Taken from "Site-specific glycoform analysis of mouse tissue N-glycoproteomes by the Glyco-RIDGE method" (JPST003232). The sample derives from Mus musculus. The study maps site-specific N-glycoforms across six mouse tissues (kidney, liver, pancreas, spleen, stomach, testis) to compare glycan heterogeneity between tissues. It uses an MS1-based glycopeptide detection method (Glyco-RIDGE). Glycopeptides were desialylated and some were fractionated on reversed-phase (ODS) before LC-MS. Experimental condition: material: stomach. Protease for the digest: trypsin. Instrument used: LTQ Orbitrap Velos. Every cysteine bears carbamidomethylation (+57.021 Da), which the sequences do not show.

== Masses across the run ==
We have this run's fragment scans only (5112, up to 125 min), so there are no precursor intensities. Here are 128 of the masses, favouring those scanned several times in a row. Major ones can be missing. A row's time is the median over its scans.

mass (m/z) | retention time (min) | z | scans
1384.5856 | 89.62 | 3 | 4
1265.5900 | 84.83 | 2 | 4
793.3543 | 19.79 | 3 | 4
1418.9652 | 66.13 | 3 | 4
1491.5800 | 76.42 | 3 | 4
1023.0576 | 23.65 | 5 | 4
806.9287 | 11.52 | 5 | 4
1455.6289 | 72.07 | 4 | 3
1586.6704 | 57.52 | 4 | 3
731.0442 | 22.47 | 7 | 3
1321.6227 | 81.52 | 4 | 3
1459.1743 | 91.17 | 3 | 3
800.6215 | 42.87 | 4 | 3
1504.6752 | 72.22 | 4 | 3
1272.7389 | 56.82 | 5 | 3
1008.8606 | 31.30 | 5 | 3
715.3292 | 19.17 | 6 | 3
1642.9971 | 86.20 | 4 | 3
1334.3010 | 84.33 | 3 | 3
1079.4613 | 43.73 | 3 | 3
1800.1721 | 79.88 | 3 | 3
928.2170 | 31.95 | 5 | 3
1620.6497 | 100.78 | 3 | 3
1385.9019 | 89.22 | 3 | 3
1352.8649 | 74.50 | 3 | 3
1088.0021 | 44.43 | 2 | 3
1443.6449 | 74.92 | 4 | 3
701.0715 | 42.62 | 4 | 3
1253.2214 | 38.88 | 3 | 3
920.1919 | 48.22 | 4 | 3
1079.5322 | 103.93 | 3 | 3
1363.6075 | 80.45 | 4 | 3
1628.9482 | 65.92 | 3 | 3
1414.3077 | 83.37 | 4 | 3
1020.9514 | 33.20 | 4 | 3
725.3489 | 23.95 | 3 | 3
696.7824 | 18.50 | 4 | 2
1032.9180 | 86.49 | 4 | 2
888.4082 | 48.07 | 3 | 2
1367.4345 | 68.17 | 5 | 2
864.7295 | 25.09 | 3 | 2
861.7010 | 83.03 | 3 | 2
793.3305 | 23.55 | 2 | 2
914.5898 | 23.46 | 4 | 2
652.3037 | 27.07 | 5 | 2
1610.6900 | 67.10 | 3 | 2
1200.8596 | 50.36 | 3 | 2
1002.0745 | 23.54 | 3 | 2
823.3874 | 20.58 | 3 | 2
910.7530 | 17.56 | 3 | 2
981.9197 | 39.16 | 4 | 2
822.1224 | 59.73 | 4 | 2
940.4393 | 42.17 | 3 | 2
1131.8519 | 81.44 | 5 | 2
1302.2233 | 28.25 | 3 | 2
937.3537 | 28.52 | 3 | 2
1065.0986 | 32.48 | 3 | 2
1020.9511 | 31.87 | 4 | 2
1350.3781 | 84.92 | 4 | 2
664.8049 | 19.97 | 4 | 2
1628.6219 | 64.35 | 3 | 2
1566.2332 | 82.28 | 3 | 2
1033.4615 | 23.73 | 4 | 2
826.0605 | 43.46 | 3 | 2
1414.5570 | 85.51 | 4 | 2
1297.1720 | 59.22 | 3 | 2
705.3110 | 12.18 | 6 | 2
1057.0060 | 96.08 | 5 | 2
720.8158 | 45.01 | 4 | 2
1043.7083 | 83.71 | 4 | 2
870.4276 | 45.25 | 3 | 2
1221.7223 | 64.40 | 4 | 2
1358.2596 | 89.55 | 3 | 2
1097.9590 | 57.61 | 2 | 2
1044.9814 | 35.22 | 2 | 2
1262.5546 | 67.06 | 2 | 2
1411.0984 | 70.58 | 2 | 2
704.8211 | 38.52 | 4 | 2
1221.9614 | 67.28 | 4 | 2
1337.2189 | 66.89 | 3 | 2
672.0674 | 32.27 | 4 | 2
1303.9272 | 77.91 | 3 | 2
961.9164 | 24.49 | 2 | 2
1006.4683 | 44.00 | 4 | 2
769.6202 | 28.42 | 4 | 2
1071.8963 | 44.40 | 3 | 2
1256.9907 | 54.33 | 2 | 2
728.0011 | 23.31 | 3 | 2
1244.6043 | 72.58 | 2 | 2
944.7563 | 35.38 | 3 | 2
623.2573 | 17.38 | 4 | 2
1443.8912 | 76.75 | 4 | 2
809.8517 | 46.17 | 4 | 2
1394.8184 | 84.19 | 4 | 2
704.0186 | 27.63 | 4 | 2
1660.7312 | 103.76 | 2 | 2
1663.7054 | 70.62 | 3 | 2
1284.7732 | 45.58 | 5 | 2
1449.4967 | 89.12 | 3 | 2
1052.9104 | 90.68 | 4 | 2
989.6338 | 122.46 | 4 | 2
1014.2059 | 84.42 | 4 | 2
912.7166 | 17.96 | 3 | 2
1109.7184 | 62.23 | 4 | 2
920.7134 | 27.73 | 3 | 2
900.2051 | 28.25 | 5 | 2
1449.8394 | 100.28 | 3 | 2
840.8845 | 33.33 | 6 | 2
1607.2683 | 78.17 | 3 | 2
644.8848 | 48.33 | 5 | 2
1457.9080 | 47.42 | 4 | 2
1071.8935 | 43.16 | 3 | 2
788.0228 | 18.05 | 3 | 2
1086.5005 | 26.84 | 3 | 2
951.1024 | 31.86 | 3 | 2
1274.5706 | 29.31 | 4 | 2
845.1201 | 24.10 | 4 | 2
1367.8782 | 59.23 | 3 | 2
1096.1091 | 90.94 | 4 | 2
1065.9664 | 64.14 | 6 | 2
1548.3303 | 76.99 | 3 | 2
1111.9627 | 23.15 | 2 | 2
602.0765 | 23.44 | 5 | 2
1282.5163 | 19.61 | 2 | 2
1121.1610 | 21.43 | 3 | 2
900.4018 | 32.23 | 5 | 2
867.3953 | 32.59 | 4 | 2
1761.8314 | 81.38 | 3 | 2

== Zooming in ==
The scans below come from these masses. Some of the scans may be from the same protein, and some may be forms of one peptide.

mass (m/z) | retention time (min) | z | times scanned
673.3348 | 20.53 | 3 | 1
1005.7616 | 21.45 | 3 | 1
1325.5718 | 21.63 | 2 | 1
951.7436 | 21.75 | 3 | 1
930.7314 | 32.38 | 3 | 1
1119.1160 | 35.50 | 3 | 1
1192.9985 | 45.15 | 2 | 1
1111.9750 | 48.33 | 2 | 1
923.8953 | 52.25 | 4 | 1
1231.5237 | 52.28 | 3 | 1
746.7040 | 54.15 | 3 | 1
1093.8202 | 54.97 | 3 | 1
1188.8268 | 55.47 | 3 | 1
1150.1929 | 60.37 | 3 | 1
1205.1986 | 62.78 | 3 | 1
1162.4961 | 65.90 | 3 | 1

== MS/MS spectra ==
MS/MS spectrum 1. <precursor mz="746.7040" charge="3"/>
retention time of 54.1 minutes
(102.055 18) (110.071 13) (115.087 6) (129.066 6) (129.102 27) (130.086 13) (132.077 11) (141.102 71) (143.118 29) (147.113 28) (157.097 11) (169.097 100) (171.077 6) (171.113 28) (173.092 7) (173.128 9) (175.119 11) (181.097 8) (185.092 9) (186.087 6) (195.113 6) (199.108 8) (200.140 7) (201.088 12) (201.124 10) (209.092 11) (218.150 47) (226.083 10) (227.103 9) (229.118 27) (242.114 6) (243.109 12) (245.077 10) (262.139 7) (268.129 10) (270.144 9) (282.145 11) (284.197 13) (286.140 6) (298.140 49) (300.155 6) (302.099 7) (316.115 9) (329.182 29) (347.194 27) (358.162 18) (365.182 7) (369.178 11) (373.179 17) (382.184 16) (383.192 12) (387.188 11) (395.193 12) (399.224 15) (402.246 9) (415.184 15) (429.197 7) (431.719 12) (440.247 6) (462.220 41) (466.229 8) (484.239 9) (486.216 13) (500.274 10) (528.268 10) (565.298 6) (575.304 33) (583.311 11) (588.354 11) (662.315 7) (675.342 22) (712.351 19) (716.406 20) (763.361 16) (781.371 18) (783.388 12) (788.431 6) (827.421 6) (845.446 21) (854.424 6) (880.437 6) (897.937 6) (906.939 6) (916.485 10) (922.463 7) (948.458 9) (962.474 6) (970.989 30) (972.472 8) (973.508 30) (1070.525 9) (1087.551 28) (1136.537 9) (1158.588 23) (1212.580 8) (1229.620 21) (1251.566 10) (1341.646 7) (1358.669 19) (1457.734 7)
Match: PAEPPSTTVEAANGAEQARVDK
Certainty: high
Source protein: Smoothelin (Smtn, Q921U8)
Peaks accounted for: 102.055 -> imm. E, 129.066 -> GA internal, 129.102 -> y1-18, 130.086 -> y1-17, 141.102 -> a2, 147.113 -> y1, 157.097 -> PS-28 internal, 169.097 -> b2, 173.092 -> AE-28 internal, 173.128 -> TV-28 internal, 185.092 -> PS internal, 186.087 -> AN internal, 195.113 -> PP internal, 199.108 -> EP-28 internal, 201.088 -> AE internal, 201.124 -> TV internal, 209.092 -> EP-18 internal, 227.103 -> EP internal, 229.118 -> VE internal, 243.109 -> ANG internal, 262.139 -> y2, 268.129 -> PST-18 internal, 270.144 -> a3, 282.145 -> PPS internal, 286.140 -> PST internal, 298.140 -> b3, 300.155 -> VEA internal, 383.192 -> PPST internal, 387.188 -> PSTT internal, 395.193 -> b4, 484.239 -> PPSTT internal, 583.311 -> PPSTTV internal, 662.315 -> b7-18, 716.406 -> y6, 763.361 -> b8-18, 781.371 -> b8, 845.446 -> y7, 880.437 -> b9, 916.485 -> y8, 922.463 -> y18^2+, 962.474 -> y19-17^2+, 970.989 -> y19^2+, 973.508 -> y9, 1070.525 -> y10-17, 1087.551 -> y10, 1158.588 -> y11, 1229.620 -> y12, 1341.646 -> y13-17, 1358.669 -> y13, 1457.734 -> y14

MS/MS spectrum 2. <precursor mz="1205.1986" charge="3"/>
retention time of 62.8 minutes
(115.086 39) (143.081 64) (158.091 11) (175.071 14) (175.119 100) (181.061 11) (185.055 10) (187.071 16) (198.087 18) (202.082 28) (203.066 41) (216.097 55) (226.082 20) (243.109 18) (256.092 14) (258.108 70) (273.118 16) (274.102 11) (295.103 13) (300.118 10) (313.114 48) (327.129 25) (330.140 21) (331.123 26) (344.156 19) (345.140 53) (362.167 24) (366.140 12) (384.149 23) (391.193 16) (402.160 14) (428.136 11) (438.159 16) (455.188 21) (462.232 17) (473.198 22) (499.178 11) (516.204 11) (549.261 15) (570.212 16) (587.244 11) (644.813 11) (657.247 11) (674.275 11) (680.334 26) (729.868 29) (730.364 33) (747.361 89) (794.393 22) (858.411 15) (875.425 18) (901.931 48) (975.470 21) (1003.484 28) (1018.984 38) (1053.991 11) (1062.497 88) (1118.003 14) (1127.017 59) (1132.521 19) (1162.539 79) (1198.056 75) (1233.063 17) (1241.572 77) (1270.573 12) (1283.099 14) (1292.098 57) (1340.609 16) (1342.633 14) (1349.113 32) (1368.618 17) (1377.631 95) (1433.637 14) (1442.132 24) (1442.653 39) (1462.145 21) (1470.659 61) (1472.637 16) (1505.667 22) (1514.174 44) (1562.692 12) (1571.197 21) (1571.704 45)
Match: AADSQNSGEGNTSAAESSFSQEVAREQQPTSASER
Certainty: high
Source protein: Nucleoprotein TPR (Tpr, F6ZDS4)
Peaks accounted for: 115.086 -> a2, 143.081 -> b2, 158.091 -> y1-17, 175.071 -> SS internal, 175.119 -> y1, 185.055 -> DS-18 internal, 187.071 -> AD internal, 198.087 -> SQ-18 internal, 202.082 -> NS internal, 203.066 -> DS internal, 216.097 -> SQ internal, 243.109 -> QN internal, 256.092 -> ADS-18 internal, 258.108 -> b3, 273.118 -> GNT internal, 274.102 -> ADS internal, 313.114 -> DSQ-18 internal, 327.129 -> b4-18, 330.140 -> SQN internal, 331.123 -> DSQ internal, 345.140 -> b4, 391.193 -> y3, 402.160 -> ADSQ internal, 455.188 -> b5-18, 462.232 -> y4, 473.198 -> b5, 549.261 -> y5, 570.212 -> b6-17, 587.244 -> b6, 644.813 -> y11^2+, 657.247 -> b7-17, 674.275 -> b7, 680.334 -> y12^2+, 729.868 -> y13^2+, 730.364 -> y13^2+ isotope, 747.361 -> y7, 794.393 -> y14^2+, 858.411 -> y15^2+, 875.425 -> y8, 901.931 -> y16^2+, 975.470 -> y17^2+, 1003.484 -> y9, 1018.984 -> y18^2+, 1053.991 -> y19-17^2+, 1062.497 -> y19^2+, 1127.017 -> y20^2+, 1132.521 -> y10, 1162.539 -> y21^2+, 1198.056 -> y22^2+, 1233.063 -> y23-17^2+, 1241.572 -> y23^2+, 1283.099 -> y24-18^2+, 1292.098 -> y24^2+, 1340.609 -> y25-17^2+, 1342.633 -> y12-17, 1349.113 -> y25^2+, 1368.618 -> y26-18^2+, 1377.631 -> y26^2+, 1433.637 -> y27-17^2+, 1462.145 -> y28-17^2+, 1470.659 -> y28^2+, 1505.667 -> y29-17^2+, 1514.174 -> y29^2+, 1562.692 -> y30-17^2+, 1571.197 -> y30^2+, 1571.704 -> y30^2+ isotope

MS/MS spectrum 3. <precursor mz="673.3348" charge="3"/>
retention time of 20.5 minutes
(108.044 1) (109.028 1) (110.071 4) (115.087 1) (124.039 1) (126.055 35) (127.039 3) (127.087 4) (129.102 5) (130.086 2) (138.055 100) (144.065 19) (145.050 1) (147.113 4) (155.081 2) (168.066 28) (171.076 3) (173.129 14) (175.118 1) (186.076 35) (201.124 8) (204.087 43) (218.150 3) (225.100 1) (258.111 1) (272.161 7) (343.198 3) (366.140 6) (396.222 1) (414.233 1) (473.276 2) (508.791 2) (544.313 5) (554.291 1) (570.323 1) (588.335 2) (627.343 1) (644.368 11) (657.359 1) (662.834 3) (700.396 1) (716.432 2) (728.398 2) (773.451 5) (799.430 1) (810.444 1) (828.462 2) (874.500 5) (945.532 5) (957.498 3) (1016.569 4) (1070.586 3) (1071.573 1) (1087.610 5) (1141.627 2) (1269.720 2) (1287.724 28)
Match: SLAAATGKQELAK and O-linked sugar of composition HexNAc2Hex2 (+730.264 Da), position not fixed by the fragments
Certainty: fairly high
Source protein: Somatostatin (Sst, P60041)
Peaks accounted for: 129.102 -> y1-18, 130.086 -> y1-17, 138.055 -> oxonium HexNAc fragment, 144.065 -> oxonium HexNAc fragment, 147.113 -> y1, 168.066 -> oxonium HexNAc-2H2O, 173.129 -> a2, 186.076 -> oxonium HexNAc-H2O, 201.124 -> b2, 204.087 -> oxonium HexNAc, 218.150 -> y2, 258.111 -> QE internal, 272.161 -> b3, 343.198 -> b4, 366.140 -> oxonium HexHexNAc, 396.222 -> b5-18, 414.233 -> b5, 473.276 -> y9^2+, 508.791 -> y10^2+, 544.313 -> y11^2+, 554.291 -> b7-18, 570.323 -> y5-18, 588.335 -> y5, 644.368 -> Y0^2+, 700.396 -> b8, 716.432 -> y6, 773.451 -> y7, 810.444 -> b9-18, 828.462 -> b9, 874.500 -> y8, 945.532 -> y9, 957.498 -> b10, 1016.569 -> y10, 1070.586 -> b11, 1087.610 -> y11, 1141.627 -> b12, 1287.724 -> Y0

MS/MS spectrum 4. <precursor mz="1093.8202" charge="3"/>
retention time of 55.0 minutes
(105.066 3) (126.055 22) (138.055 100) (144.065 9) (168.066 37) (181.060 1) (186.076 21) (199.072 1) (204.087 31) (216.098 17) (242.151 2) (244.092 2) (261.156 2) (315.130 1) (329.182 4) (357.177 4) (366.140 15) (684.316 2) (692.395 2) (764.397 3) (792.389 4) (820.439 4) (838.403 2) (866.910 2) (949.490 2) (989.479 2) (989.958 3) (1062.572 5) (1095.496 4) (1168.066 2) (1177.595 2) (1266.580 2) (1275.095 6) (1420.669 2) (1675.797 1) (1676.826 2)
Match: SQLQDASSGPGTNEDLEQRQFNK and O-linked sugar of composition HexNAc2Hex2 (+730.264 Da), position not fixed by the fragments
Certainty: fairly high
Source protein: Gastrin (Gast, P48757)
Peaks accounted for: 138.055 -> oxonium HexNAc fragment, 144.065 -> oxonium HexNAc fragment, 168.066 -> oxonium HexNAc-2H2O, 186.076 -> oxonium HexNAc-H2O, 199.072 -> b2-17, 204.087 -> oxonium HexNAc, 216.098 -> b2, 242.151 -> QL internal, 244.092 -> QD internal, 261.156 -> y2, 315.130 -> QDA internal, 329.182 -> b3, 357.177 -> LQD internal, 366.140 -> oxonium HexHexNAc, 692.395 -> y5, 820.439 -> y6, 838.403 -> y14^2+, 866.910 -> y15^2+, 949.490 -> y7, 989.479 -> y18^2+, 1062.572 -> y8, 1177.595 -> y9, 1275.095 -> Y0^2+, 1420.669 -> y11, 1675.797 -> y14

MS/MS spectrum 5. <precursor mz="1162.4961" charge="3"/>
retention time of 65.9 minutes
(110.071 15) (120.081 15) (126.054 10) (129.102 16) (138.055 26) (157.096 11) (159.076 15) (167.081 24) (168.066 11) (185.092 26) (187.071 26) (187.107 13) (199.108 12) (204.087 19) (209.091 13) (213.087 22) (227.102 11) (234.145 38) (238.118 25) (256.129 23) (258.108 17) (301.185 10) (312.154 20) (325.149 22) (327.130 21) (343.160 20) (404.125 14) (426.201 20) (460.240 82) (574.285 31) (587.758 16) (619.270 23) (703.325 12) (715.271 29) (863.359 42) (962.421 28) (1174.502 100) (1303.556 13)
Match: GEASVTNDNQSESSVSTPSASFEPDVCENPESK
Certainty: fairly high
Source protein: UBX domain-containing protein 4 (Ubxn4, Q8VCH8)
Peaks accounted for: 120.081 -> imm. F, 129.102 -> y1-18, 157.096 -> PS-28 internal, 159.076 -> a2, 167.081 -> PS-18 internal, 185.092 -> PS internal, 187.071 -> b2, 187.107 -> SV internal, 199.108 -> TP internal, 209.091 -> EP-18 internal, 213.087 -> PD internal, 227.102 -> EP internal, 234.145 -> y2, 238.118 -> PSA-18 internal, 256.129 -> PSA internal, 258.108 -> b3, 312.154 -> PDV internal, 327.130 -> b4-18, 343.160 -> y6-18^2+, 404.125 -> CEN internal, 426.201 -> b5-18, 460.240 -> y4, 574.285 -> y5, 587.758 -> y10^2+, 619.270 -> PSASFE internal, 703.325 -> y6, 715.271 -> PDVCEN internal, 863.359 -> y7, 962.421 -> y8, 1174.502 -> y10, 1303.556 -> y11

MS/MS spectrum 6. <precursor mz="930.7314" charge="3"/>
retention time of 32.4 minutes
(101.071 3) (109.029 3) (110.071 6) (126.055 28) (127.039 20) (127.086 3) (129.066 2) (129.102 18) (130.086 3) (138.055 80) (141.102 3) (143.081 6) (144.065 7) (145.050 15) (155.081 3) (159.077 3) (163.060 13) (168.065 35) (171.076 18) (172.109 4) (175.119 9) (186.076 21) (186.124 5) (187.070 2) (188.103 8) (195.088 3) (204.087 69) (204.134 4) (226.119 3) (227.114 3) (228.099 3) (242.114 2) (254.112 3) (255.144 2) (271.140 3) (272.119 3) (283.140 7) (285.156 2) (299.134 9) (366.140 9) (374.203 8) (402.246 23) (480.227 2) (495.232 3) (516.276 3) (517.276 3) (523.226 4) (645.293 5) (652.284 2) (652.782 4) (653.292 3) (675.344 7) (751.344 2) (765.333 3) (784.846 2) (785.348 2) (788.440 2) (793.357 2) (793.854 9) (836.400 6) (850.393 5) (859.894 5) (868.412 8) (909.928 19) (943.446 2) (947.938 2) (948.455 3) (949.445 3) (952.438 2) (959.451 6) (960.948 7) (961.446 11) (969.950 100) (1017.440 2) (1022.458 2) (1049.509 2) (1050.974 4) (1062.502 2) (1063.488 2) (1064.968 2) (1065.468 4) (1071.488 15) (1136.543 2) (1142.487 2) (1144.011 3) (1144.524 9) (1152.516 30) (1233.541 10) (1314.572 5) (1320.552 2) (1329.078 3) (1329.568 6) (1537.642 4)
Match: SRNQN[Glycan:HexNAc2Hex4]STCIGTDLNR
Certainty: fairly high
Source protein: Mast cell carboxypeptidase A (Cpa3, P15089)
Peaks accounted for: 101.071 -> imm. Q, 138.055 -> oxonium HexNAc fragment, 144.065 -> oxonium HexNAc fragment, 159.077 -> GT internal, 168.065 -> oxonium HexNAc-2H2O, 175.119 -> y1, 186.076 -> oxonium HexNAc-H2O, 204.087 -> oxonium HexNAc, 227.114 -> b2-17, 366.140 -> oxonium HexHexNAc, 402.246 -> y3, 517.276 -> y4, 675.344 -> y6, 788.440 -> y7, 868.412 -> Y0^2+, 948.455 -> y8, 969.950 -> Y1^2+, 1049.509 -> y9, 1071.488 -> Y2^2+, 1136.543 -> y10, 1152.516 -> Y3^2+, 1233.541 -> y11-17, 1314.572 -> Y5^2+

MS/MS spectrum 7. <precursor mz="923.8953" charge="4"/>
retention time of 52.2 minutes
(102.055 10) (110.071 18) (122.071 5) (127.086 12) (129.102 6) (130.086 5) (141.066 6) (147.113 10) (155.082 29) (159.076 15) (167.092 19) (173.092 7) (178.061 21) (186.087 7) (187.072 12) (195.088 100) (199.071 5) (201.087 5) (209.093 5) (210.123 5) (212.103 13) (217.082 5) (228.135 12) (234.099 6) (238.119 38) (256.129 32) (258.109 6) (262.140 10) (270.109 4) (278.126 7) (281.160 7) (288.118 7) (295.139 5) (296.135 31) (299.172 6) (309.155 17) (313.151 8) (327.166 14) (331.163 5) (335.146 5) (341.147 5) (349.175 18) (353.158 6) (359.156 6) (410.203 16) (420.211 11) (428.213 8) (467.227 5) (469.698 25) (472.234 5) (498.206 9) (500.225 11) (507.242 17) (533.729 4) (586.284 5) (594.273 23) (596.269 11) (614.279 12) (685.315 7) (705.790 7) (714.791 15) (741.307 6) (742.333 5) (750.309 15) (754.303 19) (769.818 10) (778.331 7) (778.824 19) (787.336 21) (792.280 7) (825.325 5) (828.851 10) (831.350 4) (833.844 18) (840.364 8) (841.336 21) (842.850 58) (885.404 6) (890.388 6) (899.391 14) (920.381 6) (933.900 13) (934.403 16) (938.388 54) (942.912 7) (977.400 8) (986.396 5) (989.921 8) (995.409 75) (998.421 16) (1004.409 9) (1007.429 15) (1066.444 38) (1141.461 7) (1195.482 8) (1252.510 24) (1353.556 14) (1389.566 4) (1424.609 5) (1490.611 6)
Match: GHTGFSSNSEHGTEAGQISEPGTATGEAGPSCSSASDK
Certainty: high
Source protein: Protein phosphatase 1G (Ppm1g, Q61074)
Peaks accounted for: 102.055 -> imm. E, 110.071 -> imm. H, 127.086 -> PG-28 internal, 129.102 -> y1-18, 130.086 -> y1-17, 141.066 -> TG-18 internal, 147.113 -> y1, 155.082 -> PG internal, 159.076 -> TG internal, 167.092 -> a2, 173.092 -> TA internal, 186.087 -> GQ internal, 187.072 -> GE internal, 195.088 -> b2, 199.071 -> SE-18 internal, 201.087 -> EA internal, 217.082 -> SE internal, 238.119 -> PGT-18 internal, 256.129 -> PGT internal, 258.109 -> EAG internal, 262.140 -> y2, 270.109 -> GTE-18 internal, 278.126 -> b3-18, 288.118 -> GTE internal, 296.135 -> b3, 299.172 -> GQI internal, 313.151 -> AGPS internal, 327.166 -> PGTA internal, 331.163 -> y3-18, 335.146 -> b4-18, 349.175 -> y3, 353.158 -> b4, 359.156 -> GTEA internal, 420.211 -> y4, 428.213 -> PGTAT internal, 469.698 -> y9^2+, 498.206 -> y10^2+, 500.225 -> b5, 507.242 -> y5, 533.729 -> y11^2+, 594.273 -> y6, 705.790 -> b14-18^2+, 714.791 -> b14^2+, 741.307 -> b15-18^2+, 750.309 -> b15^2+, 754.303 -> y7, 769.818 -> b16-18^2+, 778.824 -> b16^2+, 831.350 -> y18-18^2+, 833.844 -> b17-18^2+, 840.364 -> y18^2+, 841.336 -> y8, 842.850 -> b17^2+, 890.388 -> b18-18^2+, 899.391 -> b18^2+, 920.381 -> y9-18, 933.900 -> b19-18^2+, 934.403 -> b19-17^2+, 938.388 -> y9, 942.912 -> b19^2+, 977.400 -> y10-18, 986.396 -> b10-18, 995.409 -> y10, 998.421 -> b20-18^2+, 1004.409 -> b10, 1007.429 -> b20^2+, 1066.444 -> y11, 1141.461 -> b11, 1195.482 -> y12, 1252.510 -> y13, 1353.556 -> y14, 1424.609 -> y15

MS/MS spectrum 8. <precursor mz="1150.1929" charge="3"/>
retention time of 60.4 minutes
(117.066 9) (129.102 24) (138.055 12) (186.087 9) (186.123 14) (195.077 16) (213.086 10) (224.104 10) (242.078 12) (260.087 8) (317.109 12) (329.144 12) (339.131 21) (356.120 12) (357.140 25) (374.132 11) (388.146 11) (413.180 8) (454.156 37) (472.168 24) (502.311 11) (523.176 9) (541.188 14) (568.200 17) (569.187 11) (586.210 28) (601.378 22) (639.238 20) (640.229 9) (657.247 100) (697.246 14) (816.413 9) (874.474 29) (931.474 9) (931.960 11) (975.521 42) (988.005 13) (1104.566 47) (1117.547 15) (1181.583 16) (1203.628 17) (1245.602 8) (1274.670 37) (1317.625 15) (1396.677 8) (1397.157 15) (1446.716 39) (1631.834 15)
Match: [Gln->pyro-Glu]-QTGSDNAGTGSGAGAGSDITEGKGDAVETGSEVRAAGK
Certainty: high
Source protein: A-kinase anchoring protein 17A (Akap17a, A0AAA9WW07)
Peaks accounted for: 129.102 -> y1-18, 186.087 -> NA internal, 186.123 -> y2-18, 195.077 -> b2-18, 213.086 -> b2, 242.078 -> GSD-18 internal, 260.087 -> GSD internal, 317.109 -> SDN internal, 329.144 -> a4, 339.131 -> b4-18, 357.140 -> b4, 374.132 -> GSDN internal, 388.146 -> SDNA internal, 454.156 -> b5-18, 472.168 -> b5, 502.311 -> y5, 568.200 -> b6-18, 569.187 -> b6-17, 586.210 -> b6, 601.378 -> y6, 639.238 -> b7-18, 640.229 -> b7-17, 657.247 -> b7, 697.246 -> b8-17, 816.413 -> y17^2+, 874.474 -> y9, 931.474 -> y19^2+, 975.521 -> y10, 988.005 -> y20^2+, 1104.566 -> y11, 1117.547 -> y23^2+, 1181.583 -> y25^2+, 1203.628 -> y12, 1245.602 -> y27^2+, 1274.670 -> y13, 1317.625 -> y29^2+, 1396.677 -> y31^2+, 1446.716 -> y15, 1631.834 -> y17

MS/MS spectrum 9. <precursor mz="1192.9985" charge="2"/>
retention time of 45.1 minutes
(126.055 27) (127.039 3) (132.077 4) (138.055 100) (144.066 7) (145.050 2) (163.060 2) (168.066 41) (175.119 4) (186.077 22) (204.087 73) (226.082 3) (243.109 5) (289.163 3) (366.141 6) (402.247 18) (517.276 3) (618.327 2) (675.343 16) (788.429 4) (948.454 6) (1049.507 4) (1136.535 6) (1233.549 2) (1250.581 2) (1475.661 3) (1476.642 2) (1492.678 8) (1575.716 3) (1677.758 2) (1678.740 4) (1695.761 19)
Match: NQN[Glycan:HexNAc2Hex3]STCIGTDLNR
Certainty: fairly high
Source protein: Mast cell carboxypeptidase A (Cpa3, P15089)
Peaks accounted for: 138.055 -> oxonium HexNAc fragment, 144.066 -> oxonium HexNAc fragment, 168.066 -> oxonium HexNAc-2H2O, 175.119 -> y1, 186.077 -> oxonium HexNAc-H2O, 204.087 -> oxonium HexNAc, 226.082 -> b2-17, 243.109 -> b2, 289.163 -> y2, 366.141 -> oxonium HexHexNAc, 402.247 -> y3, 517.276 -> y4, 618.327 -> y5, 675.343 -> y6, 788.429 -> y7, 948.454 -> y8, 1049.507 -> y9, 1136.535 -> y10, 1233.549 -> y11-17, 1250.581 -> y11, 1492.678 -> Y0, 1695.761 -> Y1

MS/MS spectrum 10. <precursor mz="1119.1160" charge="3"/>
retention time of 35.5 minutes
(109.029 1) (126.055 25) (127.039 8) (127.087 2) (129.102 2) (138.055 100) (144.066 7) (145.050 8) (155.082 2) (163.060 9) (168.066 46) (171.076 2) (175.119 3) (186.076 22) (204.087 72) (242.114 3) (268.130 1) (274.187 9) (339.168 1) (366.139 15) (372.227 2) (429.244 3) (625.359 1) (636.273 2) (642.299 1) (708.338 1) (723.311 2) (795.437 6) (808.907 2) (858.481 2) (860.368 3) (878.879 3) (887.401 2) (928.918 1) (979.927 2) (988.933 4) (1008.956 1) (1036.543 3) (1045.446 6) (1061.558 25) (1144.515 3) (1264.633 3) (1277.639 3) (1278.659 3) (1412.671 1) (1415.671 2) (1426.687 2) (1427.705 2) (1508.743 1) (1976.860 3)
Match: EN[Glycan:HexNAc3Hex6]DTGIVGQHSSCDVR
Certainty: fairly high
Source protein: Ectonucleoside triphosphate diphosphohydrolase 2 (Entpd2, O55026)
Peaks accounted for: 138.055 -> oxonium HexNAc fragment, 144.066 -> oxonium HexNAc fragment, 168.066 -> oxonium HexNAc-2H2O, 175.119 -> y1, 186.076 -> oxonium HexNAc-H2O, 204.087 -> oxonium HexNAc, 274.187 -> y2, 366.139 -> oxonium HexHexNAc, 636.273 -> y5, 708.338 -> y13^2+, 723.311 -> y6, 860.368 -> y7, 887.401 -> Y0^2+, 988.933 -> Y1^2+, 1045.446 -> y9, 1144.515 -> y10, 1415.671 -> y13, 1976.860 -> Y1

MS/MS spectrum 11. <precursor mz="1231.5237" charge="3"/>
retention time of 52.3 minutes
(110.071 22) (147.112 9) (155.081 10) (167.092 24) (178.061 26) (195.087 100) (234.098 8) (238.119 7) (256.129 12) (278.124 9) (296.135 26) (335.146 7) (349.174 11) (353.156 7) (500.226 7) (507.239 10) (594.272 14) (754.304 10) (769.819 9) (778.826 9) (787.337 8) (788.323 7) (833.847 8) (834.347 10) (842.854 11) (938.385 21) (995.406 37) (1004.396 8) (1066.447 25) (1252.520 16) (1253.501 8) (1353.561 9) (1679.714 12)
Same neutral mass as scan 7, at another charge and at about the same time. Recurring here: scan 7's y5, y6, y7, y9, y10, y11, y13 and y14.
Match: GHTGFSSNSEHGTEAGQISEPGTATGEAGPSCSSASDK
Certainty: high
Source protein: Protein phosphatase 1G (Ppm1g, Q61074)
Peaks accounted for: 110.071 -> imm. H, 147.112 -> y1, 155.081 -> PG internal, 167.092 -> a2, 195.087 -> b2, 238.119 -> PGT-18 internal, 256.129 -> PGT internal, 278.124 -> b3-18, 296.135 -> b3, 335.146 -> b4-18, 349.174 -> y3, 353.156 -> b4, 500.226 -> b5, 507.239 -> y5, 594.272 -> y6, 754.304 -> y7, 769.819 -> b16-18^2+, 778.826 -> b16^2+, 788.323 -> b8, 833.847 -> b17-18^2+, 834.347 -> b17-17^2+, 842.854 -> b17^2+, 938.385 -> y9, 995.406 -> y10, 1004.396 -> b10, 1066.447 -> y11, 1252.520 -> y13, 1353.561 -> y14, 1679.714 -> y18

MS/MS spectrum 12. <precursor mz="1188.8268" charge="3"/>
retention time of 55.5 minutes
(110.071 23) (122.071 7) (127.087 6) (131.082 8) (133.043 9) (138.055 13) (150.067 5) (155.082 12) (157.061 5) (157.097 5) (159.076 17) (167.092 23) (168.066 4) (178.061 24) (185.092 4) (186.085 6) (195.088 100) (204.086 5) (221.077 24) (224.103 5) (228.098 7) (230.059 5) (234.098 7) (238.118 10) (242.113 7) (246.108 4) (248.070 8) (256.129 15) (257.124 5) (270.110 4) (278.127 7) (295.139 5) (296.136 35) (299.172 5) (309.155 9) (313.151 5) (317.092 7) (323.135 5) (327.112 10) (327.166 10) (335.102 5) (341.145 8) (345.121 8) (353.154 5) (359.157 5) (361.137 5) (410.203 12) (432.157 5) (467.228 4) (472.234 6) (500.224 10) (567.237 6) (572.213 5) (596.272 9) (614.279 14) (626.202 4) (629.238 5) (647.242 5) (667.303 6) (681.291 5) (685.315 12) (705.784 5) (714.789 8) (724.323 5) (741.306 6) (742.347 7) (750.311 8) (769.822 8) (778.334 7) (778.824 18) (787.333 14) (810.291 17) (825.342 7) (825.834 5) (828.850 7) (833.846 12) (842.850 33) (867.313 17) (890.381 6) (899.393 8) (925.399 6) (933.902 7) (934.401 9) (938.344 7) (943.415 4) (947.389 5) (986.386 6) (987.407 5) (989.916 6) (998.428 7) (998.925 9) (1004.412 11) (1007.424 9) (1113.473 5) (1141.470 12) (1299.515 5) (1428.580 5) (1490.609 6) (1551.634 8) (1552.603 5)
Compared with scan 11, this peptide measures about 128.09 Da lighter. Shared peaks include scan 11's b2, b3, b4, b5, b10, b16^2+ and b17^2+. Moved by the same mass: scan 11's y3 to 221.077 (y2 here), y7 to 626.202 (y6 here), y9 to 810.291 (y8 here), y10 to 867.313 (y9 here), y11 to 938.344 (y10 here).
Match: GHTGFSSNSEHGTEAGQISEPGTATGEAGPSCSSASD
Certainty: high
Source protein: Protein phosphatase 1G (Ppm1g, Q61074)
Peaks accounted for: 110.071 -> imm. H, 127.087 -> PG-28 internal, 131.082 -> TG-28 internal, 133.043 -> imm. C(cam), 155.082 -> PG internal, 157.097 -> PS-28 internal, 159.076 -> TG internal, 167.092 -> a2, 185.092 -> PS internal, 195.088 -> b2, 221.077 -> y2, 224.103 -> GPS-18 internal, 228.098 -> SSA-18 internal, 230.059 -> SC-18 internal, 238.118 -> PGT-18 internal, 242.113 -> GPS internal, 246.108 -> SSA internal, 248.070 -> SC internal, 256.129 -> PGT internal, 257.124 -> AGQ internal, 278.127 -> b3-18, 296.136 -> b3, 299.172 -> GQI internal, 313.151 -> AGPS internal, 317.092 -> SCS-18 internal, 327.112 -> PSC-18 internal, 327.166 -> PGTA internal, 335.102 -> SCS internal, 345.121 -> PSC internal, 353.154 -> b4, 359.157 -> GTEA internal, 361.137 -> y4-18, 432.157 -> PSCS internal, 500.224 -> b5, 626.202 -> y6, 705.784 -> b14-18^2+, 714.789 -> b14^2+, 741.306 -> b15-18^2+, 750.311 -> b15^2+, 769.822 -> b16-18^2+, 778.824 -> b16^2+, 810.291 -> y8, 833.846 -> b17-18^2+, 842.850 -> b17^2+, 867.313 -> y9, 890.381 -> b18-18^2+, 899.393 -> b18^2+, 933.902 -> b19-18^2+, 934.401 -> b19-17^2+, 938.344 -> y10, 986.386 -> b10-18, 998.428 -> b20-18^2+, 998.925 -> b20-17^2+, 1004.412 -> b10, 1007.424 -> b20^2+, 1113.473 -> a11, 1141.470 -> b11, 1299.515 -> b13, 1428.580 -> b14, 1551.634 -> y17

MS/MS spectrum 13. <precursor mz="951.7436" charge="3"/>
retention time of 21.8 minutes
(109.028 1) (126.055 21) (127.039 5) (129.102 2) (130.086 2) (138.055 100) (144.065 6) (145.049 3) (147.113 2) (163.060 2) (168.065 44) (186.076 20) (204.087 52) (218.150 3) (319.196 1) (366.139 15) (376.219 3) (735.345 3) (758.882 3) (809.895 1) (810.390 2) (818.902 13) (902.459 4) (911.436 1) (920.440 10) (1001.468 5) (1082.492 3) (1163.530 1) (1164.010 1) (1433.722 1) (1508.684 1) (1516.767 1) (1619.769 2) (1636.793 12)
Match: RN[Glycan:HexNAc3Hex5]VTLDCAQGTAK
Certainty: fairly high
Source protein: Integrin alpha-7 (Itga7, A0A8V5L190)
Peaks accounted for: 129.102 -> y1-18, 130.086 -> y1-17, 138.055 -> oxonium HexNAc fragment, 144.065 -> oxonium HexNAc fragment, 147.113 -> y1, 168.065 -> oxonium HexNAc-2H2O, 186.076 -> oxonium HexNAc-H2O, 204.087 -> oxonium HexNAc, 218.150 -> y2, 319.196 -> y3, 366.139 -> oxonium HexHexNAc, 376.219 -> y4, 735.345 -> y7, 818.902 -> Y1^2+, 920.440 -> Y2^2+, 1001.468 -> Y3^2+, 1082.492 -> Y4^2+, 1163.530 -> Y5^2+, 1433.722 -> Y0, 1636.793 -> Y1

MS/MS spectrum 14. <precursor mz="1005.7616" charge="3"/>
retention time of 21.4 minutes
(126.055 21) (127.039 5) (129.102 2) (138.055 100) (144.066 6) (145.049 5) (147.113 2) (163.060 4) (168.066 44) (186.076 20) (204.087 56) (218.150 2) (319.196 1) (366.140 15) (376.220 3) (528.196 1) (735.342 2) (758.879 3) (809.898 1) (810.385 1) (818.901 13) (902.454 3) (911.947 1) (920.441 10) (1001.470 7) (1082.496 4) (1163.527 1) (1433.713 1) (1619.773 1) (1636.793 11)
Match: RN[Glycan:HexNAc3Hex6]VTLDCAQGTAK
Certainty: fairly high
Source protein: Integrin alpha-7 (Itga7, A0A8V5L190)
Peaks accounted for: 129.102 -> y1-18, 138.055 -> oxonium HexNAc fragment, 144.066 -> oxonium HexNAc fragment, 147.113 -> y1, 168.066 -> oxonium HexNAc-2H2O, 186.076 -> oxonium HexNAc-H2O, 204.087 -> oxonium HexNAc, 218.150 -> y2, 319.196 -> y3, 366.140 -> oxonium HexHexNAc, 376.220 -> y4, 528.196 -> oxonium Hex2HexNAc, 735.342 -> y7, 818.901 -> Y1^2+, 920.441 -> Y2^2+, 1001.470 -> Y3^2+, 1082.496 -> Y4^2+, 1163.527 -> Y5^2+, 1433.713 -> Y0, 1636.793 -> Y1

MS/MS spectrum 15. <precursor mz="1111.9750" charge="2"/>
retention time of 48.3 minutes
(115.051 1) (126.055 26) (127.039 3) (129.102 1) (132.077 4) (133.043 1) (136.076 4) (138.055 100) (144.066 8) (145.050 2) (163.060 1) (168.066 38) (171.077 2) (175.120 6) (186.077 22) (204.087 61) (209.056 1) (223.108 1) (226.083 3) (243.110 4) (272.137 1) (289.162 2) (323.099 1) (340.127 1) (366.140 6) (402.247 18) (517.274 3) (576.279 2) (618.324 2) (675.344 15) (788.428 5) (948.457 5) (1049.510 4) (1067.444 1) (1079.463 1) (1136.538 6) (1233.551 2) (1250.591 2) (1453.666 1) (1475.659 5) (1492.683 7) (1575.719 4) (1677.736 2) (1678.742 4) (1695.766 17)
Match: NQN[Glycan:HexNAc2Hex2]STCIGTDLNR
Certainty: fairly high
Source protein: Mast cell carboxypeptidase A (Cpa3, P15089)
Peaks accounted for: 133.043 -> imm. C(cam), 138.055 -> oxonium HexNAc fragment, 144.066 -> oxonium HexNAc fragment, 168.066 -> oxonium HexNAc-2H2O, 175.120 -> y1, 186.077 -> oxonium HexNAc-H2O, 204.087 -> oxonium HexNAc, 226.083 -> b2-17, 243.110 -> b2, 272.137 -> y2-17, 289.162 -> y2, 340.127 -> b3-17, 366.140 -> oxonium HexHexNAc, 402.247 -> y3, 517.274 -> y4, 618.324 -> y5, 675.344 -> y6, 788.428 -> y7, 948.457 -> y8, 1049.510 -> y9, 1136.538 -> y10, 1233.551 -> y11-17, 1250.591 -> y11, 1492.683 -> Y0, 1695.766 -> Y1

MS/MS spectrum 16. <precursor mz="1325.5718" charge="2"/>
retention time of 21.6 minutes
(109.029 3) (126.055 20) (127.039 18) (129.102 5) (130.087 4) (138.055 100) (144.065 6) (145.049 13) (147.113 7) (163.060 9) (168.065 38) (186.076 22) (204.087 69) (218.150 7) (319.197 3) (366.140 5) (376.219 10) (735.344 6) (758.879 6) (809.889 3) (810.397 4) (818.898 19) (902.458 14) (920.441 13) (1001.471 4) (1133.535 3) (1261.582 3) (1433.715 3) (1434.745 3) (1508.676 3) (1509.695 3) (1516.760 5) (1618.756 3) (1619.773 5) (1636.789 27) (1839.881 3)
Match: RN[Glycan:HexNAc2Hex5]VTLDCAQGTAK
Certainty: fairly high
Source protein: Integrin alpha-7 (Itga7, A0A8V5L190)
Peaks accounted for: 129.102 -> y1-18, 130.087 -> y1-17, 138.055 -> oxonium HexNAc fragment, 144.065 -> oxonium HexNAc fragment, 147.113 -> y1, 168.065 -> oxonium HexNAc-2H2O, 186.076 -> oxonium HexNAc-H2O, 204.087 -> oxonium HexNAc, 218.150 -> y2, 319.197 -> y3, 366.140 -> oxonium HexHexNAc, 376.219 -> y4, 735.344 -> y7, 818.898 -> Y1^2+, 920.441 -> Y2^2+, 1001.471 -> Y3^2+, 1433.715 -> Y0, 1636.789 -> Y1, 1839.881 -> Y2

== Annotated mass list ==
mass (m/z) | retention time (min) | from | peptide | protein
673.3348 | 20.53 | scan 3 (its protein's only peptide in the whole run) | SLAAATGKQELAK and O-linked sugar of composition HexNAc2Hex2 (+730.264 Da), position not fixed by the fragments | Sst (rests on one peptide)
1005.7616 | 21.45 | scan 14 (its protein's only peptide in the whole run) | RN[Glycan:HexNAc3Hex6]VTLDCAQGTAK | Itga7 (rests on one peptide)
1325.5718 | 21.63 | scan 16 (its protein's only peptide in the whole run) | RN[Glycan:HexNAc2Hex5]VTLDCAQGTAK | Itga7 (rests on one peptide)
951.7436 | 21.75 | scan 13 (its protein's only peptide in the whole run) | RN[Glycan:HexNAc3Hex5]VTLDCAQGTAK | Itga7 (rests on one peptide)
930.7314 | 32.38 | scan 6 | SRNQN[Glycan:HexNAc2Hex4]STCIGTDLNR | Cpa3
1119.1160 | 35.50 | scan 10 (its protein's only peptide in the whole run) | EN[Glycan:HexNAc3Hex6]DTGIVGQHSSCDVR | Entpd2 (rests on one peptide)
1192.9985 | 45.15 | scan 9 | NQN[Glycan:HexNAc2Hex3]STCIGTDLNR | Cpa3
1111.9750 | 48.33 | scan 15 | NQN[Glycan:HexNAc2Hex2]STCIGTDLNR | Cpa3
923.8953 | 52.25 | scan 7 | GHTGFSSNSEHGTEAGQISEPGTATGEAGPSCSSASDK | Ppm1g
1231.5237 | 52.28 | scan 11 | GHTGFSSNSEHGTEAGQISEPGTATGEAGPSCSSASDK | Ppm1g
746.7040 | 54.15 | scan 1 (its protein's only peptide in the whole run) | PAEPPSTTVEAANGAEQARVDK | Smtn (rests on one peptide)
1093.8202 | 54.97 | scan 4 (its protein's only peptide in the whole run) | SQLQDASSGPGTNEDLEQRQFNK plus O-linked sugar of composition HexNAc2Hex2 (+730.264 Da), site not determined | Gast (rests on one peptide)
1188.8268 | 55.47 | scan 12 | GHTGFSSNSEHGTEAGQISEPGTATGEAGPSCSSASD | Ppm1g
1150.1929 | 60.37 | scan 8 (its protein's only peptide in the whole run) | [Gln->pyro-Glu]-QTGSDNAGTGSGAGAGSDITEGKGDAVETGSEVRAAGK | Akap17a (rests on one peptide)
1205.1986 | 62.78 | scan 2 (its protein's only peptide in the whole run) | AADSQNSGEGNTSAAESSFSQEVAREQQPTSASER | Tpr (rests on one peptide)
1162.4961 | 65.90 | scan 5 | GEASVTNDNQSESSVSTPSASFEPDVCENPESK | Ubxn4

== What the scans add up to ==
- Scans 6, 9 and 15: 2 peptides of Mast cell carboxypeptidase A (Cpa3, P15089). These scans cover residues 238-252 of its 417 residues.
- Scans 7, 11 and 12: 2 peptides of Protein phosphatase 1G (Ppm1g, Q61074). These scans cover residues 210-247 of its 542 residues.